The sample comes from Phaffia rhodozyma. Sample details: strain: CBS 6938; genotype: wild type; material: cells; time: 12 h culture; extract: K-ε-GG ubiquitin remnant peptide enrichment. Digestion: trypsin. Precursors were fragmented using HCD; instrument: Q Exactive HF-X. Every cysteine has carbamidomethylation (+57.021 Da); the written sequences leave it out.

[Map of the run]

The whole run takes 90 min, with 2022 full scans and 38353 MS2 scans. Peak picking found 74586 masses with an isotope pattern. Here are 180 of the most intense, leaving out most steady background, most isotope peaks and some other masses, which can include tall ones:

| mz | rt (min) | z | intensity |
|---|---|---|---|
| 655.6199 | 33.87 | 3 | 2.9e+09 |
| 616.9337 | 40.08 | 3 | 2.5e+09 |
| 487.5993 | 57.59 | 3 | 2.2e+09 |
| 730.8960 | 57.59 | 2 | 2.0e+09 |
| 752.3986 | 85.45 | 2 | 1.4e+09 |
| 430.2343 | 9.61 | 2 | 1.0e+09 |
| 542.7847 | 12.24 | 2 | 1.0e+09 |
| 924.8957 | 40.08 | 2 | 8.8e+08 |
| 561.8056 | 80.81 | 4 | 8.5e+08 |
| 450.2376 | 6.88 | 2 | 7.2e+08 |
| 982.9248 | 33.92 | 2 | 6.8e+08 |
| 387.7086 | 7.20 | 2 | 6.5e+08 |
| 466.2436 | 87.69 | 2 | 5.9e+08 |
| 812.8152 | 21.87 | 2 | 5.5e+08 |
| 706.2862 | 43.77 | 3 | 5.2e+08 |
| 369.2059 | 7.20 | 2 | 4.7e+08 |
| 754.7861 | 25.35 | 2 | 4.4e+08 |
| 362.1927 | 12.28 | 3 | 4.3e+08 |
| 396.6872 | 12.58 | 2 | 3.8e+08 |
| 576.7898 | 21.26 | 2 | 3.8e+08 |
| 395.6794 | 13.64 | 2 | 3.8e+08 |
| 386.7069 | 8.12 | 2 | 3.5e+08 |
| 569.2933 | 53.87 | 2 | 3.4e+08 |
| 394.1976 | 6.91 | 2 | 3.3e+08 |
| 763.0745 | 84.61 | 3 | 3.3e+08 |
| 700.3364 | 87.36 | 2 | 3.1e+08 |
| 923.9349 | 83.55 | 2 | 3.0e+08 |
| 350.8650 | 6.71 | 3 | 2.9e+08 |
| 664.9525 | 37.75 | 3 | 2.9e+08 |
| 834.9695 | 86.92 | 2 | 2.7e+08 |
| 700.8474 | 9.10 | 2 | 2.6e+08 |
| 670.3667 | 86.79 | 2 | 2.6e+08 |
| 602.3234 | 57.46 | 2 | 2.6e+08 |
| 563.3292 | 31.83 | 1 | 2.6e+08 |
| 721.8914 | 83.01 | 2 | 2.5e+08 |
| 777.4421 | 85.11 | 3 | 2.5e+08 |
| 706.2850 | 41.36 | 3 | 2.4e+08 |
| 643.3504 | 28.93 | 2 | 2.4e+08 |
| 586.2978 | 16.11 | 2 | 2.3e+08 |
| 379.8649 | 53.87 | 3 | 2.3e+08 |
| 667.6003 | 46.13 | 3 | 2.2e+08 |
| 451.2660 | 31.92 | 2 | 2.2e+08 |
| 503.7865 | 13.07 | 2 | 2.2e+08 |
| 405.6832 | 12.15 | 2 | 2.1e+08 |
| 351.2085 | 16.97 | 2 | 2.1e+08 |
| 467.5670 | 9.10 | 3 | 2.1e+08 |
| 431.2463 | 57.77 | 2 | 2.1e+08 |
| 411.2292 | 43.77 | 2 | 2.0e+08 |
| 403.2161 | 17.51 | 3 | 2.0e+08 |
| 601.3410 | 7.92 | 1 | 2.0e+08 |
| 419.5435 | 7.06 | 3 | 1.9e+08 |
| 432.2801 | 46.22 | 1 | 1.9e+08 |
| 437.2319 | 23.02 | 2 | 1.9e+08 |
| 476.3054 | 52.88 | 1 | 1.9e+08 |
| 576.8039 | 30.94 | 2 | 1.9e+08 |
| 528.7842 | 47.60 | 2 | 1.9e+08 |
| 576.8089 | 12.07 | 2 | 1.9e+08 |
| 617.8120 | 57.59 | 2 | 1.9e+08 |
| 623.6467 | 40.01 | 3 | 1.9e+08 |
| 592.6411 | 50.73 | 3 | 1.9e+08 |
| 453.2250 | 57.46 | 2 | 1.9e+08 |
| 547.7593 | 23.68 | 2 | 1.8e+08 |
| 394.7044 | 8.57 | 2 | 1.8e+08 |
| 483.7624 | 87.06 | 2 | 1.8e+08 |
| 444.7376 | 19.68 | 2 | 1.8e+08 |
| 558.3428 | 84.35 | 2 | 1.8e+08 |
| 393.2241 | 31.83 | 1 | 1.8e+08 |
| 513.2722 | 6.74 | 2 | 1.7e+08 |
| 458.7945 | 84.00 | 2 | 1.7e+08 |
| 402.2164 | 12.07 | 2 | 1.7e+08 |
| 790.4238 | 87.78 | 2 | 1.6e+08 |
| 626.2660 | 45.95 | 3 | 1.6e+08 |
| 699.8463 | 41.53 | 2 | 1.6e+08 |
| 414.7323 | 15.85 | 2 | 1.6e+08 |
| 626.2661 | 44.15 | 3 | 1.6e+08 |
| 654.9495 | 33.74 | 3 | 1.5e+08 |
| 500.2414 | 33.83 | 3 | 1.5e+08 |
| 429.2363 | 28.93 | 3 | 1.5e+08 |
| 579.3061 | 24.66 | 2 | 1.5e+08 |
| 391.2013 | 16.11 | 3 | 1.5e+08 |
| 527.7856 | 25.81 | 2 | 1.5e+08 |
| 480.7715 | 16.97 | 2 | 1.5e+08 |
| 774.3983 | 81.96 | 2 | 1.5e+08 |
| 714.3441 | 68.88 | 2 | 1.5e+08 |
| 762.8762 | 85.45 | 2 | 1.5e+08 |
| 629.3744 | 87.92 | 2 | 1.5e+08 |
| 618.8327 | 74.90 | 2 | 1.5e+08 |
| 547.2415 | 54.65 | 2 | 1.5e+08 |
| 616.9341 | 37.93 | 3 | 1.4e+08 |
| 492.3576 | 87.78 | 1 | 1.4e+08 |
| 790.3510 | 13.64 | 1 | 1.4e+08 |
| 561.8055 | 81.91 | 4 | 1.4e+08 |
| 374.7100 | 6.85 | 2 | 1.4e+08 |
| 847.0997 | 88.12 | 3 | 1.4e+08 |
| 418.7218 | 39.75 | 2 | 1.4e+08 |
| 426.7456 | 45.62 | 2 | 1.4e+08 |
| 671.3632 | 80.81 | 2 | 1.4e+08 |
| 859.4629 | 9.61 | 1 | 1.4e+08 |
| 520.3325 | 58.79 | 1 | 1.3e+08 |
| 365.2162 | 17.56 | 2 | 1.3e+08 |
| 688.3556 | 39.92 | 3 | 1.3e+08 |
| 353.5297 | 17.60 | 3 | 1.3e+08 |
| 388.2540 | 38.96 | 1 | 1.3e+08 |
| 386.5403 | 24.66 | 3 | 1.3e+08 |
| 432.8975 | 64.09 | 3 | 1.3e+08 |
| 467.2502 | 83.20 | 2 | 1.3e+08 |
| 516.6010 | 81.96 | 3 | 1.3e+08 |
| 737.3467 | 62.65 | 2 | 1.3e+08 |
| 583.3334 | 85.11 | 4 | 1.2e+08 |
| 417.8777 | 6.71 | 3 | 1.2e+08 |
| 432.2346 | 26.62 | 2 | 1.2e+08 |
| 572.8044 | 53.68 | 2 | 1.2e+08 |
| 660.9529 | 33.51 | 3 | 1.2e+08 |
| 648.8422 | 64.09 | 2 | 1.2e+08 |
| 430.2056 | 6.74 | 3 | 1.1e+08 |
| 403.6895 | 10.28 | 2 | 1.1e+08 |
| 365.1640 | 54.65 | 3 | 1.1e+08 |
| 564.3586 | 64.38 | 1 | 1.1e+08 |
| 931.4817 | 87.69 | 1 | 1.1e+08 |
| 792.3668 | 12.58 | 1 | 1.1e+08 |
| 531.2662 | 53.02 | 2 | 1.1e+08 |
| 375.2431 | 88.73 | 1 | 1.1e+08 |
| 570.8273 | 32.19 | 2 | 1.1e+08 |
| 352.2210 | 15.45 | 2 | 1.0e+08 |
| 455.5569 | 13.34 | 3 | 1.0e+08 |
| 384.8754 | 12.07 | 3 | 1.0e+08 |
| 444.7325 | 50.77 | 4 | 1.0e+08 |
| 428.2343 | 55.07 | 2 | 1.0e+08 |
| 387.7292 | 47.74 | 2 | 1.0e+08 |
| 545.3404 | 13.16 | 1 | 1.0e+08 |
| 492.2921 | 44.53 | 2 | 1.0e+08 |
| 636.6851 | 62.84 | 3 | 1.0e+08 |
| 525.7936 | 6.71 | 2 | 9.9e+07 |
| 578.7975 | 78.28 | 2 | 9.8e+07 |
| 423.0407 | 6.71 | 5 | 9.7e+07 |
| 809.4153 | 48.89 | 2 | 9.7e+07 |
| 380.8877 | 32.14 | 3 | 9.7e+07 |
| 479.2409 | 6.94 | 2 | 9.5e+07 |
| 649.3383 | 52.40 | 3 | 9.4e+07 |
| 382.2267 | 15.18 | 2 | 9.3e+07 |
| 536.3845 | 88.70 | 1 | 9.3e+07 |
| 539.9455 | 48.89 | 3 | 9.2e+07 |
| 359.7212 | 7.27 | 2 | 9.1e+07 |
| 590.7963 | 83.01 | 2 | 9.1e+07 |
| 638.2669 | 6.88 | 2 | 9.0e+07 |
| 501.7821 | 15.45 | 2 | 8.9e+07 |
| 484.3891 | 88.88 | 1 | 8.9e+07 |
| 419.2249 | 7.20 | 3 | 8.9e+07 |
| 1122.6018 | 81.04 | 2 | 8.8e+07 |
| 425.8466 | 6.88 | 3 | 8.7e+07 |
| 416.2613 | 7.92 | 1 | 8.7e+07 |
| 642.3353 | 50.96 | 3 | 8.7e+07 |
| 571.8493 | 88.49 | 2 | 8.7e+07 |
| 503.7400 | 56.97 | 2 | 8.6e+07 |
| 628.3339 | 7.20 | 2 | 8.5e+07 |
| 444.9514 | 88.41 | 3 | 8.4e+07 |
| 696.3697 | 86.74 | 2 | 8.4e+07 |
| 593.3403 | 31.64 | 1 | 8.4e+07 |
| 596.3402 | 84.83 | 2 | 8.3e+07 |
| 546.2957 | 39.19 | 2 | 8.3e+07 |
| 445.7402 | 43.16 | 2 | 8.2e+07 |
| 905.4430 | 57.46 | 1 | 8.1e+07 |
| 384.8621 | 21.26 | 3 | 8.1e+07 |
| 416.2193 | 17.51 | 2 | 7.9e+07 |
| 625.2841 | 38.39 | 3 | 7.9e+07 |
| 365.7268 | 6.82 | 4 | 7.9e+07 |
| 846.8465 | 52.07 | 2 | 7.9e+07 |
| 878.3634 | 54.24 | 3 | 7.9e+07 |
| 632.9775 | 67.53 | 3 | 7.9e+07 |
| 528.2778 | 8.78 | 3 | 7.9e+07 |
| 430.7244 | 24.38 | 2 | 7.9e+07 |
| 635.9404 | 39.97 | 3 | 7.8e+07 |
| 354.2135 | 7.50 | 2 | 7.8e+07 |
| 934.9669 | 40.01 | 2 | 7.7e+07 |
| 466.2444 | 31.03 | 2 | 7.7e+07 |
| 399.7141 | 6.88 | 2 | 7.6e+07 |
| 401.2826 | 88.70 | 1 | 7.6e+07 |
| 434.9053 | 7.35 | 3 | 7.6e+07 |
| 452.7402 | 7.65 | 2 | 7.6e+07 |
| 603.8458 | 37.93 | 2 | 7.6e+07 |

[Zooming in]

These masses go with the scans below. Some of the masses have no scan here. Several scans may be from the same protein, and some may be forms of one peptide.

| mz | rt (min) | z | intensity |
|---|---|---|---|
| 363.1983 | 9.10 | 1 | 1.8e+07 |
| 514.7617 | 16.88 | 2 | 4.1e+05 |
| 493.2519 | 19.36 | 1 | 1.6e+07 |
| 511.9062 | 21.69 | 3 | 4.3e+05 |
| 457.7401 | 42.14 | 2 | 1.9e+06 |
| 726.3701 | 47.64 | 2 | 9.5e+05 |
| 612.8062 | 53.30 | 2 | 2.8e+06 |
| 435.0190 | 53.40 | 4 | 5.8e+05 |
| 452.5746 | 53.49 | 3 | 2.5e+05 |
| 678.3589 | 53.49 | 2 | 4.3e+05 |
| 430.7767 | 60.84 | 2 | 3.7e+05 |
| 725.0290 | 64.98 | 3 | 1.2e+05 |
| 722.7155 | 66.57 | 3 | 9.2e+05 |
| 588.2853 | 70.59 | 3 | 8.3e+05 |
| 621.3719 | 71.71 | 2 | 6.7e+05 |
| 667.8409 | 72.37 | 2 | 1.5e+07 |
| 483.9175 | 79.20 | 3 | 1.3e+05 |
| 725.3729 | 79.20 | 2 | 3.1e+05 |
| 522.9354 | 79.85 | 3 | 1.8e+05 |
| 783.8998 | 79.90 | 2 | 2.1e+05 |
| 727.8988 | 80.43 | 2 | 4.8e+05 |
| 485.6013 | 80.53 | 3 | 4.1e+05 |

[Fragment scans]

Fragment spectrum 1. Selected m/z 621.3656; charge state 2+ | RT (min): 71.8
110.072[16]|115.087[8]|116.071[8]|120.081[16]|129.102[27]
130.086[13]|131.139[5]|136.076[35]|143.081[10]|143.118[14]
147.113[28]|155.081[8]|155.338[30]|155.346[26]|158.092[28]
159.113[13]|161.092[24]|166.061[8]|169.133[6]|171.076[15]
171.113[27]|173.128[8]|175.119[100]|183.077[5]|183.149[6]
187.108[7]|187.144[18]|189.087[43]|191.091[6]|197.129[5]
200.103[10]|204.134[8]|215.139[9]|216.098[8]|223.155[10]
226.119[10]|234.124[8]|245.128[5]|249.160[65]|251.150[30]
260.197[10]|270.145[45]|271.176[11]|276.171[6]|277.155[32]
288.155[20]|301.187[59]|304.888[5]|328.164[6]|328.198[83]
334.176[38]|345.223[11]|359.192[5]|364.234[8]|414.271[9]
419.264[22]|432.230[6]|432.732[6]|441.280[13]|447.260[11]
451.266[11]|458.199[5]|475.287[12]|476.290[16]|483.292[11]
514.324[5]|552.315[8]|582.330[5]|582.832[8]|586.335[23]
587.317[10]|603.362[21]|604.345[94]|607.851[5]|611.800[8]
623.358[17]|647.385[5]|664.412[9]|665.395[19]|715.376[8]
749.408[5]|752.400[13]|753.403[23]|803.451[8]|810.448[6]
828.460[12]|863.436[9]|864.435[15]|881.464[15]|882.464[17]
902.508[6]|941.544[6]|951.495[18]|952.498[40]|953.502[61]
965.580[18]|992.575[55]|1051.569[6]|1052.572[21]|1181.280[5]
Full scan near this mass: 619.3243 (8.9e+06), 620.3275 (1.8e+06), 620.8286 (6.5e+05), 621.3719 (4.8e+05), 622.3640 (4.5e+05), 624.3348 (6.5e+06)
Peptide call: LYTSLHLLPGK (confidence 99%)
Source protein: Pre-rRNA-processing protein RIX1 (A0A0F7SSB5, Phaffia rhodozyma)
Ion assignments:
  249.160 a2
  301.187 y3
  136.076 imm. Y
  277.155 b2
  147.113 y1
  129.102 y1-H2O
  965.580 y9
  110.072 imm. H
  130.086 y1-NH3
  828.460 b7
  483.292 y9++
  414.271 y4
  664.412 y6
  715.376 b6
  204.134 y2
  187.108 y2-NH3
  810.448 b7-H2O
  941.544 b8
  647.385 y6-NH3

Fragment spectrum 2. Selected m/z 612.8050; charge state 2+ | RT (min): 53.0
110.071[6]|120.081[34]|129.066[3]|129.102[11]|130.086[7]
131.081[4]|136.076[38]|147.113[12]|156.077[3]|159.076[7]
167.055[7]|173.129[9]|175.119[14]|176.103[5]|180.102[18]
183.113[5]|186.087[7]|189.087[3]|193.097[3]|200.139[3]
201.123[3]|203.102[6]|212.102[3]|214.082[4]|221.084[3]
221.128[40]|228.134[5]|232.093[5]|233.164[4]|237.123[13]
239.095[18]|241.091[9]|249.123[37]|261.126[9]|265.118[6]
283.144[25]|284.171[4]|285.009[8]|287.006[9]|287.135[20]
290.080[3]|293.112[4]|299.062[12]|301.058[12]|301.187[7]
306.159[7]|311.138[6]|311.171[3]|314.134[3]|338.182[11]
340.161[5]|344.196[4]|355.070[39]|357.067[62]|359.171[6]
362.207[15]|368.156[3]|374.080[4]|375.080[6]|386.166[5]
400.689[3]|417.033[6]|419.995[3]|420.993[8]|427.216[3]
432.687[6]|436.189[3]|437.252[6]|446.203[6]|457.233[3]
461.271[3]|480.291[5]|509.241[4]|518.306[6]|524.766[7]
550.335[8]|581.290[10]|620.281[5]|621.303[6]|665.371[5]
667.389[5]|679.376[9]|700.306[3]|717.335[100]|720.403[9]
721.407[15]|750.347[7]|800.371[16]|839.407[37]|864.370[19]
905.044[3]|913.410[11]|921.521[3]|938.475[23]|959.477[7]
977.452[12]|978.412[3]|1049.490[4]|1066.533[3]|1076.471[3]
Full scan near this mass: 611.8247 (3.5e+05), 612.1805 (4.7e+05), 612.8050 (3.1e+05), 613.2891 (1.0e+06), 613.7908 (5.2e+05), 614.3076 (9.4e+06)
Peptide call: TGQVCELVYR (confidence 99%)
Source protein: Inactive metallocarboxypeptidase ECM14 (A0A0F7SMP3, Phaffia rhodozyma)
Ion assignments:
  136.076 imm. Y
  839.407 y6
  938.475 y7
  287.135 b3
  175.119 y1
  338.182 y2
  679.376 y5
  550.335 y4
  524.766 y8-H2O++
  159.076 b2
  437.252 y3
  131.081 a2
  1066.533 y8
Apparently also in the isolation window: TFIM[Oxidation]PGQEMR, 2+, precursor 613.29. Ions: b2 249.123, y2 306.159, b3 362.207, b4 509.241, y5 620.281, y6 717.335, y7 864.370, y8 977.452

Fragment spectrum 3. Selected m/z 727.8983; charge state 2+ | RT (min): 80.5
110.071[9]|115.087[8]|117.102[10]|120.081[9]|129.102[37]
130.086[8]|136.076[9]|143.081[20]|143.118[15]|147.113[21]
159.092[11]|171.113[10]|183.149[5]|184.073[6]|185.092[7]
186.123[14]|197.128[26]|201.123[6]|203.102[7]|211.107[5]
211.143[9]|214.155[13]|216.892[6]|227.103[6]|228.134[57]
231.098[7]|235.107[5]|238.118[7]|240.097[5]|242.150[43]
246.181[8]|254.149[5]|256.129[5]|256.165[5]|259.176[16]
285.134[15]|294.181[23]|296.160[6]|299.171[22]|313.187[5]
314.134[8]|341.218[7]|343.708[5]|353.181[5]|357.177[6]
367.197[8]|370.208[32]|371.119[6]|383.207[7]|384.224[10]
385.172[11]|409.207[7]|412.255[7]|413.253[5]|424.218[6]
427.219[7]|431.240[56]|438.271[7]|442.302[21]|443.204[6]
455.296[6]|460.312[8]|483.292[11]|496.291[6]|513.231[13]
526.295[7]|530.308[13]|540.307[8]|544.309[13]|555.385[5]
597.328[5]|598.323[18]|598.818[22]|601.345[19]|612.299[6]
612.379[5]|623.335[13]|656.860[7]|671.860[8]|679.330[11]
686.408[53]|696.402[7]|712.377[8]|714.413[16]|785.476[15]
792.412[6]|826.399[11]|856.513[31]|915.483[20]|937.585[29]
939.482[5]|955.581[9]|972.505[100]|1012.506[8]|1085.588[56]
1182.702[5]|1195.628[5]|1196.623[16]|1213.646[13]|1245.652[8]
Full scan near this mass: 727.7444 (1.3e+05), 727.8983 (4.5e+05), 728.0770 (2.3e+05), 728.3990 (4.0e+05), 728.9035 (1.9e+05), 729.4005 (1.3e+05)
Peptide call: AAVQLGWQAVHFK (confidence 99%)
Source protein: Haloacid dehalogenase-like hydrolase (A0A0F7SUF8, Phaffia rhodozyma)
Ion assignments:
  972.505 y8
  228.134 int(VQ)
  431.240 y3
  1085.588 y9
  242.150 b3
  129.102 y1-H2O
  370.208 b4
  294.181 y2
  299.171 int(AVQ)
  598.818 y10-NH3++
  147.113 y1
  915.483 y7
  143.081 b2
  601.345 y5
  1196.623 y10-NH3
  285.134 int(HF)
  143.118 int(AV-CO)
  530.308 y4
  1213.646 y10
  214.155 a3
  483.292 b5
  159.092 imm. W
  171.113 int(AV)
  110.071 imm. H
  120.081 imm. F
  130.086 y1-NH3
  712.377 y6-NH3
  115.087 a2
  656.860 y11++
  412.255 int(AVQL)
  341.218 int(VQL)
  443.204 int(GWQA)
  455.296 a5
  353.181 b4-NH3

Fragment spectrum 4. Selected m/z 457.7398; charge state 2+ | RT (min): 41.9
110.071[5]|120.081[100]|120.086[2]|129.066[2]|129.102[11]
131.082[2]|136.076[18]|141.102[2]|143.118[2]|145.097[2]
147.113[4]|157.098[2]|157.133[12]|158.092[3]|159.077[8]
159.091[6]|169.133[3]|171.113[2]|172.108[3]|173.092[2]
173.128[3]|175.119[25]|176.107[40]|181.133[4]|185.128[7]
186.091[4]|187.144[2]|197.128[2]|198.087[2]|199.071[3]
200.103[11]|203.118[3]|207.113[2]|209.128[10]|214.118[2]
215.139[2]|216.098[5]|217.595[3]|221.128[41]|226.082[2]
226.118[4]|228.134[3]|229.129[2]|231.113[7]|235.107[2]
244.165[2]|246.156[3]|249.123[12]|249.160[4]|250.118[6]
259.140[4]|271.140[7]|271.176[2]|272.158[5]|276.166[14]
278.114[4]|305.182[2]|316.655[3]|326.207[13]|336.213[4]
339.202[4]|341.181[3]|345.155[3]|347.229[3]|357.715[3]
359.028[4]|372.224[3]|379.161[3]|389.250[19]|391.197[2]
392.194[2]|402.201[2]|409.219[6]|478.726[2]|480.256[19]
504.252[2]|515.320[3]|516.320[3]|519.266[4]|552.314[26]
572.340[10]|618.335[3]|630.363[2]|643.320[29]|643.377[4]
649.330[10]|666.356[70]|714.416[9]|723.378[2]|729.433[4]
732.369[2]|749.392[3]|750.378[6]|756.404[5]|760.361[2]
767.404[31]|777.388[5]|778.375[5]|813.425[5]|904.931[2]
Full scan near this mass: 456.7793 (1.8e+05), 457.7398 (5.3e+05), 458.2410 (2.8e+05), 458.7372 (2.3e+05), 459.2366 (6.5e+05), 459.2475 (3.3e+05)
Peptide call: TGLYAYAR (confidence 99%)
Source protein: Protein-S-isoprenylcysteine O-methyltransferase (A0A0F7SV90, Phaffia rhodozyma)
Ion assignments:
  643.320 y5
  175.119 y1
  480.256 y4
  136.076 imm. Y
  159.077 b2
  409.219 y3
  272.158 b3
  756.404 y6
  813.425 y7
  158.092 y1-NH3
  246.156 y2
  131.082 a2
  229.129 y2-NH3
  392.194 y3-NH3
  244.165 a3

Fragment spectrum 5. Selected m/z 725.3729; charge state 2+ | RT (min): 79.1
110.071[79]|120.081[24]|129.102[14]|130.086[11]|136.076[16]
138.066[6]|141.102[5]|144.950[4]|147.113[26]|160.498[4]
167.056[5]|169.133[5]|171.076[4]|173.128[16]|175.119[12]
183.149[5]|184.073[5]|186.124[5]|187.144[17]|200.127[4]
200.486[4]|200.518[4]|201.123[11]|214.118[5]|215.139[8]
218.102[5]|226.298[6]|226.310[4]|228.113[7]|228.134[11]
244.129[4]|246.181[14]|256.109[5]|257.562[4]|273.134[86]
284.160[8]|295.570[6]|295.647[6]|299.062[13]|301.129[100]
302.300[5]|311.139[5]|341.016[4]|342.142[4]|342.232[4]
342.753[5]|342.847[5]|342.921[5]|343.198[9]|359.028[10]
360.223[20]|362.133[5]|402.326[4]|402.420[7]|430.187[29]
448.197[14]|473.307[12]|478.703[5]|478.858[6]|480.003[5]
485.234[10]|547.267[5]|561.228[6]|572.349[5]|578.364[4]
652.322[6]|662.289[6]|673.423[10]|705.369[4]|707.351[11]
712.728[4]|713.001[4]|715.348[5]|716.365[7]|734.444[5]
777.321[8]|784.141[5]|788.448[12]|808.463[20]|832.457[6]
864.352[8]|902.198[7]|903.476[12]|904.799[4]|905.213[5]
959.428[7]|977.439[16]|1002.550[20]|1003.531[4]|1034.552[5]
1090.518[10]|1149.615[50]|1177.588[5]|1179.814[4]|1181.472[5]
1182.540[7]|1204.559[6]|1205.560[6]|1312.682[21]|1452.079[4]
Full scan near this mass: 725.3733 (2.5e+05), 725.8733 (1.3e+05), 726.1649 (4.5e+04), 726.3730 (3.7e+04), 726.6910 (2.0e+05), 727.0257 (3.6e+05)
Peptide call: HYFVDDSLLNVK (confidence 99%)
Source protein: Haloacid dehalogenase-like hydrolase (A0A0F7SUF8, Phaffia rhodozyma)
Ion assignments:
  301.129 b2
  273.134 a2
  110.071 imm. H
  1149.615 y10
  430.187 b3-H2O
  147.113 y1
  120.081 imm. F
  1312.682 y11
  360.223 y3
  1002.550 y9
  977.439 b8
  173.128 int(SL-CO)
  136.076 imm. Y
  246.181 y2
  448.197 b3
  129.102 y1-H2O
  788.448 y7
  903.476 y8
  473.307 y4
  130.086 y1-NH3
  201.123 int(SL)
  228.134 int(LN)
  673.423 y6
  1090.518 b9
  343.198 y3-NH3
  777.321 b6
  864.352 b7
  716.365 prec-H2O++
  959.428 b8-H2O
  1205.560 b10 iso1
  662.289 b5
  652.322 b11++
  1204.559 b10
  547.267 b4
  311.139 int(YF)
  186.124 int(NV-CO)
  214.118 int(NV)

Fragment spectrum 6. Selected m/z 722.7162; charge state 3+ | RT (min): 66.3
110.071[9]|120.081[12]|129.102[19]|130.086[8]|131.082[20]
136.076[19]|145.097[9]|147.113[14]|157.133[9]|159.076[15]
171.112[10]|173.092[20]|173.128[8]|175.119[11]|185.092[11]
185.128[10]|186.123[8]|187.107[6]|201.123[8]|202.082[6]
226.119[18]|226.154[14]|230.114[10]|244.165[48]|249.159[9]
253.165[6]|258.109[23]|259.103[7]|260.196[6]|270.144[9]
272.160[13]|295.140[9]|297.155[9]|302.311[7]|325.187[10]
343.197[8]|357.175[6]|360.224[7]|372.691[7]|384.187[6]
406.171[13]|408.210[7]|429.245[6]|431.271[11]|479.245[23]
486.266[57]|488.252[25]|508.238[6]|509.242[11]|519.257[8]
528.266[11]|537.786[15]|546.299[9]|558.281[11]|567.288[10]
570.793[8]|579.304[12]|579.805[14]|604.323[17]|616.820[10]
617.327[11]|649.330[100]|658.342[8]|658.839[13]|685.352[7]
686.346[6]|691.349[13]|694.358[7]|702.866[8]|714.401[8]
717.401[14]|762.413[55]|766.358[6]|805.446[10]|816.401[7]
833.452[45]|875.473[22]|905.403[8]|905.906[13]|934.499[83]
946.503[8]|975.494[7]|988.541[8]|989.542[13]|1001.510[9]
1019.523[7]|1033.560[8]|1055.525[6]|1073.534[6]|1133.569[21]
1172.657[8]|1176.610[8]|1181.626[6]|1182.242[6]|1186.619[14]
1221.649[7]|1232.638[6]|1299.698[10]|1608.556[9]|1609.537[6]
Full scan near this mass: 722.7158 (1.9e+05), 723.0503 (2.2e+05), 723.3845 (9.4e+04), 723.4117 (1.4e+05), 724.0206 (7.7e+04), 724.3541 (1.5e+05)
Peptide call: unknown

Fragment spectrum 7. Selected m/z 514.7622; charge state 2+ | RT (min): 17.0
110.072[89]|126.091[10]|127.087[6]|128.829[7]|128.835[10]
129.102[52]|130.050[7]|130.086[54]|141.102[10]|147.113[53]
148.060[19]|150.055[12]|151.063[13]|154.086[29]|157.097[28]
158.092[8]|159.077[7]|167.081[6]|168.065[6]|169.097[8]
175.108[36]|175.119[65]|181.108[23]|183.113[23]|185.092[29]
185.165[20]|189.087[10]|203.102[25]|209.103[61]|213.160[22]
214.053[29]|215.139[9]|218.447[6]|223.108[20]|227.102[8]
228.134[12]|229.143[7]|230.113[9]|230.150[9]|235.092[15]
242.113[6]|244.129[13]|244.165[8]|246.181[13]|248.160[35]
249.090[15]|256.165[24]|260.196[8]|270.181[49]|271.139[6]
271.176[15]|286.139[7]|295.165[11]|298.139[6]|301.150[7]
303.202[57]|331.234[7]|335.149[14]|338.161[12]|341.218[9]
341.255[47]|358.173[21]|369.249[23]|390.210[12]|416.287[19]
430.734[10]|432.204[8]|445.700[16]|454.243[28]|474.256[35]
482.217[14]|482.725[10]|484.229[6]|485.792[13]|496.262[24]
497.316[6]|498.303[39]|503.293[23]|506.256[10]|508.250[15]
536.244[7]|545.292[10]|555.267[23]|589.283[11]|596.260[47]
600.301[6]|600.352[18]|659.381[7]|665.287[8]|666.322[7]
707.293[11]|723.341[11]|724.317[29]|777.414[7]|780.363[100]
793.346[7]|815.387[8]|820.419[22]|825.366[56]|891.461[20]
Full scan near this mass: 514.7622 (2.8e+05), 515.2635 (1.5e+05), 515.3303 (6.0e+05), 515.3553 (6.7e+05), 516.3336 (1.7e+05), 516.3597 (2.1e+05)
Peptide call: HAFQAPETK (confidence 99%)
Source protein: Inactive metallocarboxypeptidase ECM14 (A0A0F7SMP3, Phaffia rhodozyma)
Ion assignments:
  110.072 imm. H
  209.103 b2
  130.086 y1-NH3
  147.113 y1
  129.102 y1-H2O
  248.160 y2
  474.256 y4
  181.108 a2
  555.267 b5
  820.419 y7
  891.461 y8
  338.161 b3-H2O
  545.292 y5
  230.150 y2-H2O
  484.229 b4
  298.139 int(APE)
Apparently also in the isolation window: TTTQNFCR, 2+, precursor 514.24. Ions: y1 175.119, b2 203.102, y2 335.149, y3 482.217, y4 596.260, y5 724.317, y6 825.366

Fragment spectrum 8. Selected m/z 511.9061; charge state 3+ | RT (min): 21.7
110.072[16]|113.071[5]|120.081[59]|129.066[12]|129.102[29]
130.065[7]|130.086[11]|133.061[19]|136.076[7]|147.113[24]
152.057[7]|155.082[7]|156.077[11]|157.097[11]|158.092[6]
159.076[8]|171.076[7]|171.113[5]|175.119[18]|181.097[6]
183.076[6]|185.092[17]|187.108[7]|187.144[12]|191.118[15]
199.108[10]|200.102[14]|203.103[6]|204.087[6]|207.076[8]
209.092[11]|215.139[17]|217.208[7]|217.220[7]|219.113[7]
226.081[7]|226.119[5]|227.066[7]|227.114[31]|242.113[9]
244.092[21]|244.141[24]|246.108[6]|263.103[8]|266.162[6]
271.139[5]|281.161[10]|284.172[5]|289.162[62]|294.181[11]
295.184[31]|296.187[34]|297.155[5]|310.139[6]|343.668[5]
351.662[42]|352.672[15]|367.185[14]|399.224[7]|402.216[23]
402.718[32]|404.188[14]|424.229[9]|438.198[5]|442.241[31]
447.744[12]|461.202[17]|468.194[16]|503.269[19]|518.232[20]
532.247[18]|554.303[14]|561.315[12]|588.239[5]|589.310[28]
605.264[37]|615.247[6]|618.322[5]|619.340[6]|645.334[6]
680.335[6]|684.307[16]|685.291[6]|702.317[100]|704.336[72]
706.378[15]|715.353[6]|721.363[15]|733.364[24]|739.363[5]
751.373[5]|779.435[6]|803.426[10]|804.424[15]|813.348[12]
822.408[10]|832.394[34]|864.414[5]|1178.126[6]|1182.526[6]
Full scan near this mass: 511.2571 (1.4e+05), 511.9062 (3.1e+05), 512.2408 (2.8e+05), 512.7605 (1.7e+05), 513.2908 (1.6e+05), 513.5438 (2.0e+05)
Peptide call: SRPTFDQPSNDNR (confidence 99%)
Source protein: Haloacid dehalogenase-like hydrolase (A0A0F7SUF8, Phaffia rhodozyma)
Ion assignments:
  702.317 y6
  704.336 b6
  289.162 y2
  120.081 imm. F
  351.662 y6++
  605.264 y5
  832.394 b7
  227.114 b2-NH3
  442.241 b4
  589.310 b5
  244.141 b2
  244.092 int(DQ)
  518.232 y4
  175.119 y1
  185.092 int(PS)
  461.202 int(PTFD)
  684.307 y6-H2O
  352.672 b6++
  404.188 y3
  813.348 y7-NH3
  561.315 a5
  157.097 int(PS-CO)
  199.108 int(PT)
  424.229 b4-H2O
  263.103 int(FD)
  158.092 y1-NH3
  181.097 int(PT-H2O)
  685.291 y6-NH3
  343.668 b6-H2O++
  588.239 y5-NH3
  226.119 int(QP)
  171.113 int(PT-CO)

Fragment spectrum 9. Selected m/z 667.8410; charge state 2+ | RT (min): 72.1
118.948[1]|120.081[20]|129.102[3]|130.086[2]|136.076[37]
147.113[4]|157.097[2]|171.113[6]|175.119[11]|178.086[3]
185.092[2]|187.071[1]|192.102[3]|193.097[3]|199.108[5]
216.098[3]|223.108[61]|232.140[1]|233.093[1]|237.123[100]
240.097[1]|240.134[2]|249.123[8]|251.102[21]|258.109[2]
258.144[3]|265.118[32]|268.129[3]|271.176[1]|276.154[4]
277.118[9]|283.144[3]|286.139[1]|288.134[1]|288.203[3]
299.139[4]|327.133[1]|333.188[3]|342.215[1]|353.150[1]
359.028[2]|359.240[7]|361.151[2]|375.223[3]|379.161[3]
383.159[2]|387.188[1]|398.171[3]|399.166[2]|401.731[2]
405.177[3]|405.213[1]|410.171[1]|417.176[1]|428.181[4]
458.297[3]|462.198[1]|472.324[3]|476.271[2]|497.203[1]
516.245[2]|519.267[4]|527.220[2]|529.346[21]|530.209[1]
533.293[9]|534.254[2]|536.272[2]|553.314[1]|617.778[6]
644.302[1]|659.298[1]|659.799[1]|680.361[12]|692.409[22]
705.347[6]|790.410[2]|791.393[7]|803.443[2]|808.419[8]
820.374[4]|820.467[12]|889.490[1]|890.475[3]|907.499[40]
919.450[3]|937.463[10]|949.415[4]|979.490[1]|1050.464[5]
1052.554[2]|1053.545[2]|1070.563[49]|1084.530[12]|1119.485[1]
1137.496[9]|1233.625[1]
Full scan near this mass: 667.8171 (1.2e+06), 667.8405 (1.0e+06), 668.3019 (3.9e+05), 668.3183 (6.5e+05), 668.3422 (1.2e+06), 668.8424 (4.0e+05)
Peptide call: TYYSQYGLAIR (confidence 99%)
Source protein: Haloacid dehalogenase-like hydrolase (A0A0F7SUF8, Phaffia rhodozyma)
Ion assignments:
  237.123 a2
  1070.563 y9
  907.499 y8
  136.076 imm. Y
  265.118 b2
  692.409 y6
  529.346 y5
  820.467 y7
  175.119 y1
  359.240 y3
  171.113 int(GL)
  428.181 b3
  299.139 int(YY-CO)
  288.203 y2
  379.161 int(YSQ)
  472.324 y4
  216.098 int(SQ)
  890.475 y8-NH3
  1053.545 y9-NH3
  803.443 y7-NH3
  361.151 int(YSQ-H2O)
  1052.554 y9-H2O
  405.213 int(YGLA)
  342.215 y3-NH3
  410.171 b3-H2O
  497.203 b4-H2O
  271.176 y2-NH3
  1233.625 y10
  889.490 y8-H2O
  327.133 int(YY)
Apparently also in the isolation window: SYFEQFGTVEK, 2+, precursor 667.82. Ions: y1 147.113, b2 251.102, y2 276.154, y3 375.223, b3 398.171, y4 476.271, y5 533.293, y6 680.361, y7 808.419, y8 937.463, y9 1084.530

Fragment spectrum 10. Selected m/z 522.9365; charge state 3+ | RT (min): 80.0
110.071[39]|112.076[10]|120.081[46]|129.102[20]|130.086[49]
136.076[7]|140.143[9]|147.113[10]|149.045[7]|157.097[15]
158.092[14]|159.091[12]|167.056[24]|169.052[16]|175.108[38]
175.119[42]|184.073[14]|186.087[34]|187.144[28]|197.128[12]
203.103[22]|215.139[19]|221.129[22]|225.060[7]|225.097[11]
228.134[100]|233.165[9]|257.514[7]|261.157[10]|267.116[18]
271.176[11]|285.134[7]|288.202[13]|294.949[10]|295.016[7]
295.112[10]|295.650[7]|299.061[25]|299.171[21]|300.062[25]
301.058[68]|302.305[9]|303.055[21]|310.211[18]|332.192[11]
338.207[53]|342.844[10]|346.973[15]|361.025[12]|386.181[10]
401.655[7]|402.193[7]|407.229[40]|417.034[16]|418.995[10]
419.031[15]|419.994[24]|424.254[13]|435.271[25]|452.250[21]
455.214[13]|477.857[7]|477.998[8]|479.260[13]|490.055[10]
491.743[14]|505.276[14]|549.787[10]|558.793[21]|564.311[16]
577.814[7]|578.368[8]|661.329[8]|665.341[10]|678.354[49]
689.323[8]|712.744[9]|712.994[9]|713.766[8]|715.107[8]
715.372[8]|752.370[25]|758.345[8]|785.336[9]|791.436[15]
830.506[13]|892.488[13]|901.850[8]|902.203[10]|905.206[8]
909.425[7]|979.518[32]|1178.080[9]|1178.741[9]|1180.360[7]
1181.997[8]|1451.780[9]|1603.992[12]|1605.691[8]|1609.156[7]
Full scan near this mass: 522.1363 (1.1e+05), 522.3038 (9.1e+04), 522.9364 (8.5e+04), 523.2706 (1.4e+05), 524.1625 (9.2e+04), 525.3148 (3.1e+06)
Peptide call: TTTFHSTINEFLR (confidence 99%)
Source protein: RNA polymerase II transcription initiation/nucleotide excision repair factor TFIIH, subunit TFB1 (A0A0F7SL41, Phaffia rhodozyma)
Ion assignments:
  678.354 y5
  120.081 imm. F
  175.119 y1
  110.071 imm. H
  175.108 a2
  979.518 y8
  435.271 y3
  203.103 b2
  558.793 y9++
  564.311 y4
  791.436 y6
  158.092 y1-NH3
  892.488 y7
  288.202 y2
  271.176 y2-NH3
  549.787 y9-H2O++
  386.181 int(TFH)
  758.345 b7-H2O
  661.329 y5-NH3

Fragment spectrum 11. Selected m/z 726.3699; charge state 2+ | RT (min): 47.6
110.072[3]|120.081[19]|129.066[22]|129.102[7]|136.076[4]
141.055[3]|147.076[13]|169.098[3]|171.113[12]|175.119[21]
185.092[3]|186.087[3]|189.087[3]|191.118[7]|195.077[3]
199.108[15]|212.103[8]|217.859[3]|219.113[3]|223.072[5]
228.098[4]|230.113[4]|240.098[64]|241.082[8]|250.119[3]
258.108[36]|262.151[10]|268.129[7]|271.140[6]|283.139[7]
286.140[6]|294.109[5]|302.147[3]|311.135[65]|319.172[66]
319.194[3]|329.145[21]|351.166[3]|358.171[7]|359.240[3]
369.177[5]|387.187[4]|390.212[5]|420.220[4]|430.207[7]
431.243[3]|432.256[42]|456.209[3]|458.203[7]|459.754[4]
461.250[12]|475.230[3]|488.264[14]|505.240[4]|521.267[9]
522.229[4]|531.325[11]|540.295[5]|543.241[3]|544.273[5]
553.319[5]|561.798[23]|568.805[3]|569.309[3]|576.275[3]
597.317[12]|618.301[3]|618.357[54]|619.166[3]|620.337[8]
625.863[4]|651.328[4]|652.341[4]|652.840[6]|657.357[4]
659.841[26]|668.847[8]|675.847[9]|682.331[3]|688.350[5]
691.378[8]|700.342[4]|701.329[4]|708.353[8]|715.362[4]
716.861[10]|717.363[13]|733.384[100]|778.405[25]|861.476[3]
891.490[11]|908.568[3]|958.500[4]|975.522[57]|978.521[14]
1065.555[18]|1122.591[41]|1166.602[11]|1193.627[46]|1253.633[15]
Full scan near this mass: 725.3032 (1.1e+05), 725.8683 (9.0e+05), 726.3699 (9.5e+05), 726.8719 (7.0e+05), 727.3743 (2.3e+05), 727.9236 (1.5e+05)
Peptide call: TPSTSSLSAVTGTSR (confidence 98%)
Source protein: Glucosamine 6-phosphate synthetases, contain amidotransferase and phosphosugar isomerase domains (A0A0F7SJ66, Phaffia rhodozyma)
Ion assignments:
  778.405 y8
  175.119 y1
  1065.555 y11
  1253.633 y13
  199.108 b2
  978.521 y10
  717.363 prec-H2O++
  171.113 a2
  1166.602 y12
  891.490 y9
  262.151 y2
  675.847 y14++
  521.267 y5
  691.378 y7
  620.337 y6
  268.129 b3-H2O
  286.140 b3
  369.177 b4-H2O
  420.220 y4
  387.187 b4
  456.209 b5-H2O
  543.241 b6-H2O

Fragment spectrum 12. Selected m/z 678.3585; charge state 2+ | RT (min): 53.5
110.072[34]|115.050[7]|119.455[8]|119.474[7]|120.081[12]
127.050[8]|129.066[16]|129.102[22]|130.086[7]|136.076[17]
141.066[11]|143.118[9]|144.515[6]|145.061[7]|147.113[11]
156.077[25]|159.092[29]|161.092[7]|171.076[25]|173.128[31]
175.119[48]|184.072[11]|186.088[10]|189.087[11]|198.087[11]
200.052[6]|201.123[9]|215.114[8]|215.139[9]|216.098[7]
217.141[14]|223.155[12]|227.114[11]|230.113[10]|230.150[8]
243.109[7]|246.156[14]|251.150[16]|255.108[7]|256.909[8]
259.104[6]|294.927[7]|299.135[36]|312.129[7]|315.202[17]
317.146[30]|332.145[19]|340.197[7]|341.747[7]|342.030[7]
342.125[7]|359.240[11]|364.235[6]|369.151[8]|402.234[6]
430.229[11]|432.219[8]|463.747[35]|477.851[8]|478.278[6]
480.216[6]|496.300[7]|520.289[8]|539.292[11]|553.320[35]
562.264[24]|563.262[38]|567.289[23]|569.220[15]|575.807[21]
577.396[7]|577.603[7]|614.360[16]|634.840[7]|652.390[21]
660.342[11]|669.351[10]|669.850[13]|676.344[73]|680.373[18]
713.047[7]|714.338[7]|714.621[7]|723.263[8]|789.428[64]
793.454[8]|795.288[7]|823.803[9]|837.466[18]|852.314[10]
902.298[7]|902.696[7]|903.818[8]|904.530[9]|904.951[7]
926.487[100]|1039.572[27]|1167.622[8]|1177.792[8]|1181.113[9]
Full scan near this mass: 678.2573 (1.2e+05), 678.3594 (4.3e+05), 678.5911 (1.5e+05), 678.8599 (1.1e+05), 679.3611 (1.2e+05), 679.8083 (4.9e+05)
Peptide call: STQIHILMQER (confidence 99%)
Source protein: Haloacid dehalogenase-like hydrolase (A0A0F7SUF8, Phaffia rhodozyma)
Ion assignments:
  926.487 y7
  676.344 y5
  789.428 y6
  175.119 y1
  563.262 y4
  299.135 b3-H2O
  463.747 y7++
  110.072 imm. H
  317.146 b3
  1039.572 y8
  171.076 b2-H2O
  567.289 b5
  575.807 y9-NH3++
  680.373 b6
  251.150 int(IH)
  669.850 prec-NH3++
  223.155 int(IH-CO)
  539.292 a5
  430.229 b4
  189.087 b2
  669.351 prec-H2O++
  230.113 int(TQ)
  432.219 y3
  793.454 b7
  1167.622 y9
  520.289 y8++
  634.840 y10++
  161.092 a2
  364.235 int(IHI)
  402.234 a4

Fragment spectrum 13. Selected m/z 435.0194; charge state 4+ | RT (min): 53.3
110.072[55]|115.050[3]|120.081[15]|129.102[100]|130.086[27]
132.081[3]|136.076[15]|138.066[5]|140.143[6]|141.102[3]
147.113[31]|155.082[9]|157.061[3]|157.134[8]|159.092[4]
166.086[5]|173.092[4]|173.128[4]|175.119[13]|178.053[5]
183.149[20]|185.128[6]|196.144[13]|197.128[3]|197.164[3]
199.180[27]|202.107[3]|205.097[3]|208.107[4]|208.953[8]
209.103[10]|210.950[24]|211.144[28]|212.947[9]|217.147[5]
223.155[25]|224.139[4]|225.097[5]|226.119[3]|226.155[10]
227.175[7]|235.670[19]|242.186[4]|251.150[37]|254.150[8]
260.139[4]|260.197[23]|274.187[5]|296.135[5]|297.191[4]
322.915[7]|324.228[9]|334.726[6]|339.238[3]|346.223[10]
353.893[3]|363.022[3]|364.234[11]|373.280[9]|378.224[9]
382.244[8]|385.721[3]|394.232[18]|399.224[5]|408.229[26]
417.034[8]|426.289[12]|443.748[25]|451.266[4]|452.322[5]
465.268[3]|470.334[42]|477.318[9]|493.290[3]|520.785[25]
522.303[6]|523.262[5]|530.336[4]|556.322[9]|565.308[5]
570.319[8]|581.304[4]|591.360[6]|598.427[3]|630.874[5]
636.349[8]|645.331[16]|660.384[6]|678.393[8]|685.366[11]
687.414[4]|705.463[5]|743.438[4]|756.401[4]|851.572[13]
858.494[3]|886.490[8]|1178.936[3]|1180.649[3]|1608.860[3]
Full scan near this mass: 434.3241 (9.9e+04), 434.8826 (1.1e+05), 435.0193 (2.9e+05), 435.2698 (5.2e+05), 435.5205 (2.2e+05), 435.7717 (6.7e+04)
Peptide call: HLLLNSHAPGVKPLLK (confidence 99%)
Source protein: Inactive metallocarboxypeptidase ECM14 (A0A0F7SMP3, Phaffia rhodozyma)
Ion assignments:
  129.102 y1-H2O
  110.072 imm. H
  470.334 y4
  251.150 b2
  147.113 y1
  211.144 int(PL)
  199.180 int(LL-CO)
  130.086 y1-NH3
  408.229 b7++
  223.155 a2
  443.748 b8++
  520.785 b10++
  260.197 y2
  183.149 int(PL-CO)
  235.670 y4++
  851.572 y8
  426.289 y8++
  364.234 b3
  209.103 int(HA)
  226.155 int(KP)
  346.223 b3-H2O
  324.228 int(PLL)
  373.280 y3
  477.318 b4
  155.082 int(PG)
  886.490 b8
  570.319 b11++
  382.244 int(PGVK)
  254.150 int(PGV)
  678.393 b6
  227.175 int(LL)
  591.360 b5
  660.384 b6-H2O
  399.224 b7-H2O++
  452.322 y4-H2O
  225.097 int(SH)
  630.874 y12++
  296.135 int(SHA)
  242.186 y2-H2O
  687.414 y13++
  530.336 y10++
  353.893 y10+++
  598.427 y5
  493.290 b14+++
  226.119 int(APG)
  858.494 a8
  339.238 int(KPL)

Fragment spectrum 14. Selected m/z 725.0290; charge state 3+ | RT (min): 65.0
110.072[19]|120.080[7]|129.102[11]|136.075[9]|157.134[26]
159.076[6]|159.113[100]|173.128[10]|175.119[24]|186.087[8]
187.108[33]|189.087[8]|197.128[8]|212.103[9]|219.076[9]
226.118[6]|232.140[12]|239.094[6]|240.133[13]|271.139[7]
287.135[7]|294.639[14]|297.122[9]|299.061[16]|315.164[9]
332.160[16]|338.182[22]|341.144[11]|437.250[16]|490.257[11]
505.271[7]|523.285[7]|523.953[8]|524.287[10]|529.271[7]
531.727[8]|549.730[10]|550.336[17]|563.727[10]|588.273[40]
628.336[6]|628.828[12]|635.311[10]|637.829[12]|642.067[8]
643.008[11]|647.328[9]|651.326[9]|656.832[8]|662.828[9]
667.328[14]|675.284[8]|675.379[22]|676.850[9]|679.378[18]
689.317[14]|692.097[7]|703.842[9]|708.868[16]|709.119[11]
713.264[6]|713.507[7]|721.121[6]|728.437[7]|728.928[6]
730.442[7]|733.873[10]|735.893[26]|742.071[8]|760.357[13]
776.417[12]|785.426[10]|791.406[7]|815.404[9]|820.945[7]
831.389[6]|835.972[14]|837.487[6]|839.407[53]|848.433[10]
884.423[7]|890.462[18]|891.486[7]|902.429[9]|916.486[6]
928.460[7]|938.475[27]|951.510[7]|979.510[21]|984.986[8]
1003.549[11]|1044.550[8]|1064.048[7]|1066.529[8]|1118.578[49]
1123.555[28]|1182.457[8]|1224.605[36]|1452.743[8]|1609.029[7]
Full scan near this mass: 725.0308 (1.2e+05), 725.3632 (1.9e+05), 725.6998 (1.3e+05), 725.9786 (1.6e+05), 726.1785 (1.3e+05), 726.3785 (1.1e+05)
Against scan 2, the neutral mass is about 948.47 Da heavier. The peaks in common include scan 2's y1, y2, y3, y4, y5, y6, y7 and y8.
Peptide call: SVQGTAYK[GG]TGQVCELVYR (confidence 99%)
Source protein: Inactive metallocarboxypeptidase ECM14 (A0A0F7SMP3, Phaffia rhodozyma)
Ion assignments:
  159.113 a2
  839.407 y6
  1224.605 y10
  187.108 b2
  1123.555 y9
  938.475 y7
  175.119 y1
  338.182 y2
  679.378 y5
  550.336 y4
  437.250 y3
  733.873 y11++
  136.075 imm. Y
  315.164 b3
  815.404 y12++
  984.986 y16-H2O++
  1066.529 y8
  529.271 int(K[GG]TGQ)
  287.135 int(QGT)

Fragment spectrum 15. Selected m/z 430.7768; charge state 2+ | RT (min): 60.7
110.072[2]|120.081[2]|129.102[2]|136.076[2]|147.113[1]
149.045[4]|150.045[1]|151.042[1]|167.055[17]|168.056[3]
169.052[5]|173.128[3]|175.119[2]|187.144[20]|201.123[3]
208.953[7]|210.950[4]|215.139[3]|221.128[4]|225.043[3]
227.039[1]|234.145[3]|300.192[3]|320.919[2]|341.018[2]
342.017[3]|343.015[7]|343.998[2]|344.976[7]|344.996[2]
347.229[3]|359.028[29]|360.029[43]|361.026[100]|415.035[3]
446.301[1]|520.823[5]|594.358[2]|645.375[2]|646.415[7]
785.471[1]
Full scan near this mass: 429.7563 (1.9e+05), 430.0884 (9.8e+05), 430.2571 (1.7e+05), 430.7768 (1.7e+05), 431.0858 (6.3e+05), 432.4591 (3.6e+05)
Peptide call: TLSLVLSK (confidence 90%)
Source protein: Pre-rRNA-processing protein RIX1 (A0A0F7SSB5, Phaffia rhodozyma)
Ion assignments:
  187.144 a2
  646.415 y6
  215.139 b2
  347.229 y3
  234.145 y2
  129.102 y1-H2O
  147.113 y1
  446.301 y4

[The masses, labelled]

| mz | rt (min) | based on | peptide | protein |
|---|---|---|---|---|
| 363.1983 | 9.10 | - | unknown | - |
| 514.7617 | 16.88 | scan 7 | HAFQAPETK | Inactive metallocarboxypeptidase ECM14 (A0A0F7SMP3) |
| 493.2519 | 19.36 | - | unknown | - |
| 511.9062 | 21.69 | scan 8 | SRPTFDQPSNDNR | Haloacid dehalogenase-like hydrolase (A0A0F7SUF8) |
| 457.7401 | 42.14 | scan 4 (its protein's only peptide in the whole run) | TGLYAYAR | Protein-S-isoprenylcysteine O-methyltransferase (A0A0F7SV90) (rests on one peptide) |
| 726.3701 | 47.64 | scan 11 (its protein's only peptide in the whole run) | TPSTSSLSAVTGTSR | Glucosamine 6-phosphate synthetases, contain amidotransferase and phosphosugar isomerase domains (A0A0F7SJ66) (rests on one peptide) |
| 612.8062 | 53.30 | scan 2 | TGQVCELVYR | Inactive metallocarboxypeptidase ECM14 (A0A0F7SMP3) |
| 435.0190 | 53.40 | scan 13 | HLLLNSHAPGVKPLLK | Inactive metallocarboxypeptidase ECM14 (A0A0F7SMP3) |
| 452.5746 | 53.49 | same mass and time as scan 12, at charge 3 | STQIHILMQER | Haloacid dehalogenase-like hydrolase (A0A0F7SUF8) |
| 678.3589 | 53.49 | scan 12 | STQIHILMQER | Haloacid dehalogenase-like hydrolase (A0A0F7SUF8) |
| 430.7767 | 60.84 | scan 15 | TLSLVLSK | Pre-rRNA-processing protein RIX1 (A0A0F7SSB5) |
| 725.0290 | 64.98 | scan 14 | SVQGTAYK[GG]TGQVCELVYR | Inactive metallocarboxypeptidase ECM14 (A0A0F7SMP3) |
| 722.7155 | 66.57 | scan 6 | unknown | - |
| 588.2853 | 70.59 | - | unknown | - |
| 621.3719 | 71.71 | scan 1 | LYTSLHLLPGK | Pre-rRNA-processing protein RIX1 (A0A0F7SSB5) |
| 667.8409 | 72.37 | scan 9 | TYYSQYGLAIR | Haloacid dehalogenase-like hydrolase (A0A0F7SUF8) |
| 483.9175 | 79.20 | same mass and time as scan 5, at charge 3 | HYFVDDSLLNVK | Haloacid dehalogenase-like hydrolase (A0A0F7SUF8) |
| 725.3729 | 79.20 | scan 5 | HYFVDDSLLNVK | Haloacid dehalogenase-like hydrolase (A0A0F7SUF8) |
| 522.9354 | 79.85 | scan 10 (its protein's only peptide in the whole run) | TTTFHSTINEFLR | RNA polymerase II transcription initiation/nucleotide excision repair factor TFIIH, subunit TFB1 (A0A0F7SL41) (rests on one peptide) |
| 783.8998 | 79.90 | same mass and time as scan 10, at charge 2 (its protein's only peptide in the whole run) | TTTFHSTINEFLR | RNA polymerase II transcription initiation/nucleotide excision repair factor TFIIH, subunit TFB1 (A0A0F7SL41) (rests on one peptide) |
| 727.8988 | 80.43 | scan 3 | AAVQLGWQAVHFK | Haloacid dehalogenase-like hydrolase (A0A0F7SUF8) |
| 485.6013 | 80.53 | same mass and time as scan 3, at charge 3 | AAVQLGWQAVHFK | Haloacid dehalogenase-like hydrolase (A0A0F7SUF8) |

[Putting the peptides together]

- Scans 1 and 15: 2 peptides of Pre-rRNA-processing protein RIX1 (A0A0F7SSB5, Phaffia rhodozyma). These scans cover residues 208-218 and 402-409 of its 789 residues.
- Scans 2, 7, 13 and 14: 4 peptides of Inactive metallocarboxypeptidase ECM14 (A0A0F7SMP3, Phaffia rhodozyma). These scans cover residues 260-275, 343-351 and 406-423 of its 489 residues.
- Scans 3, 5, 8, 9 and 12: 5 peptides of Haloacid dehalogenase-like hydrolase (A0A0F7SUF8, Phaffia rhodozyma). These scans cover residues 14-26, 41-51, 72-82 and 196-220 of its 266 residues.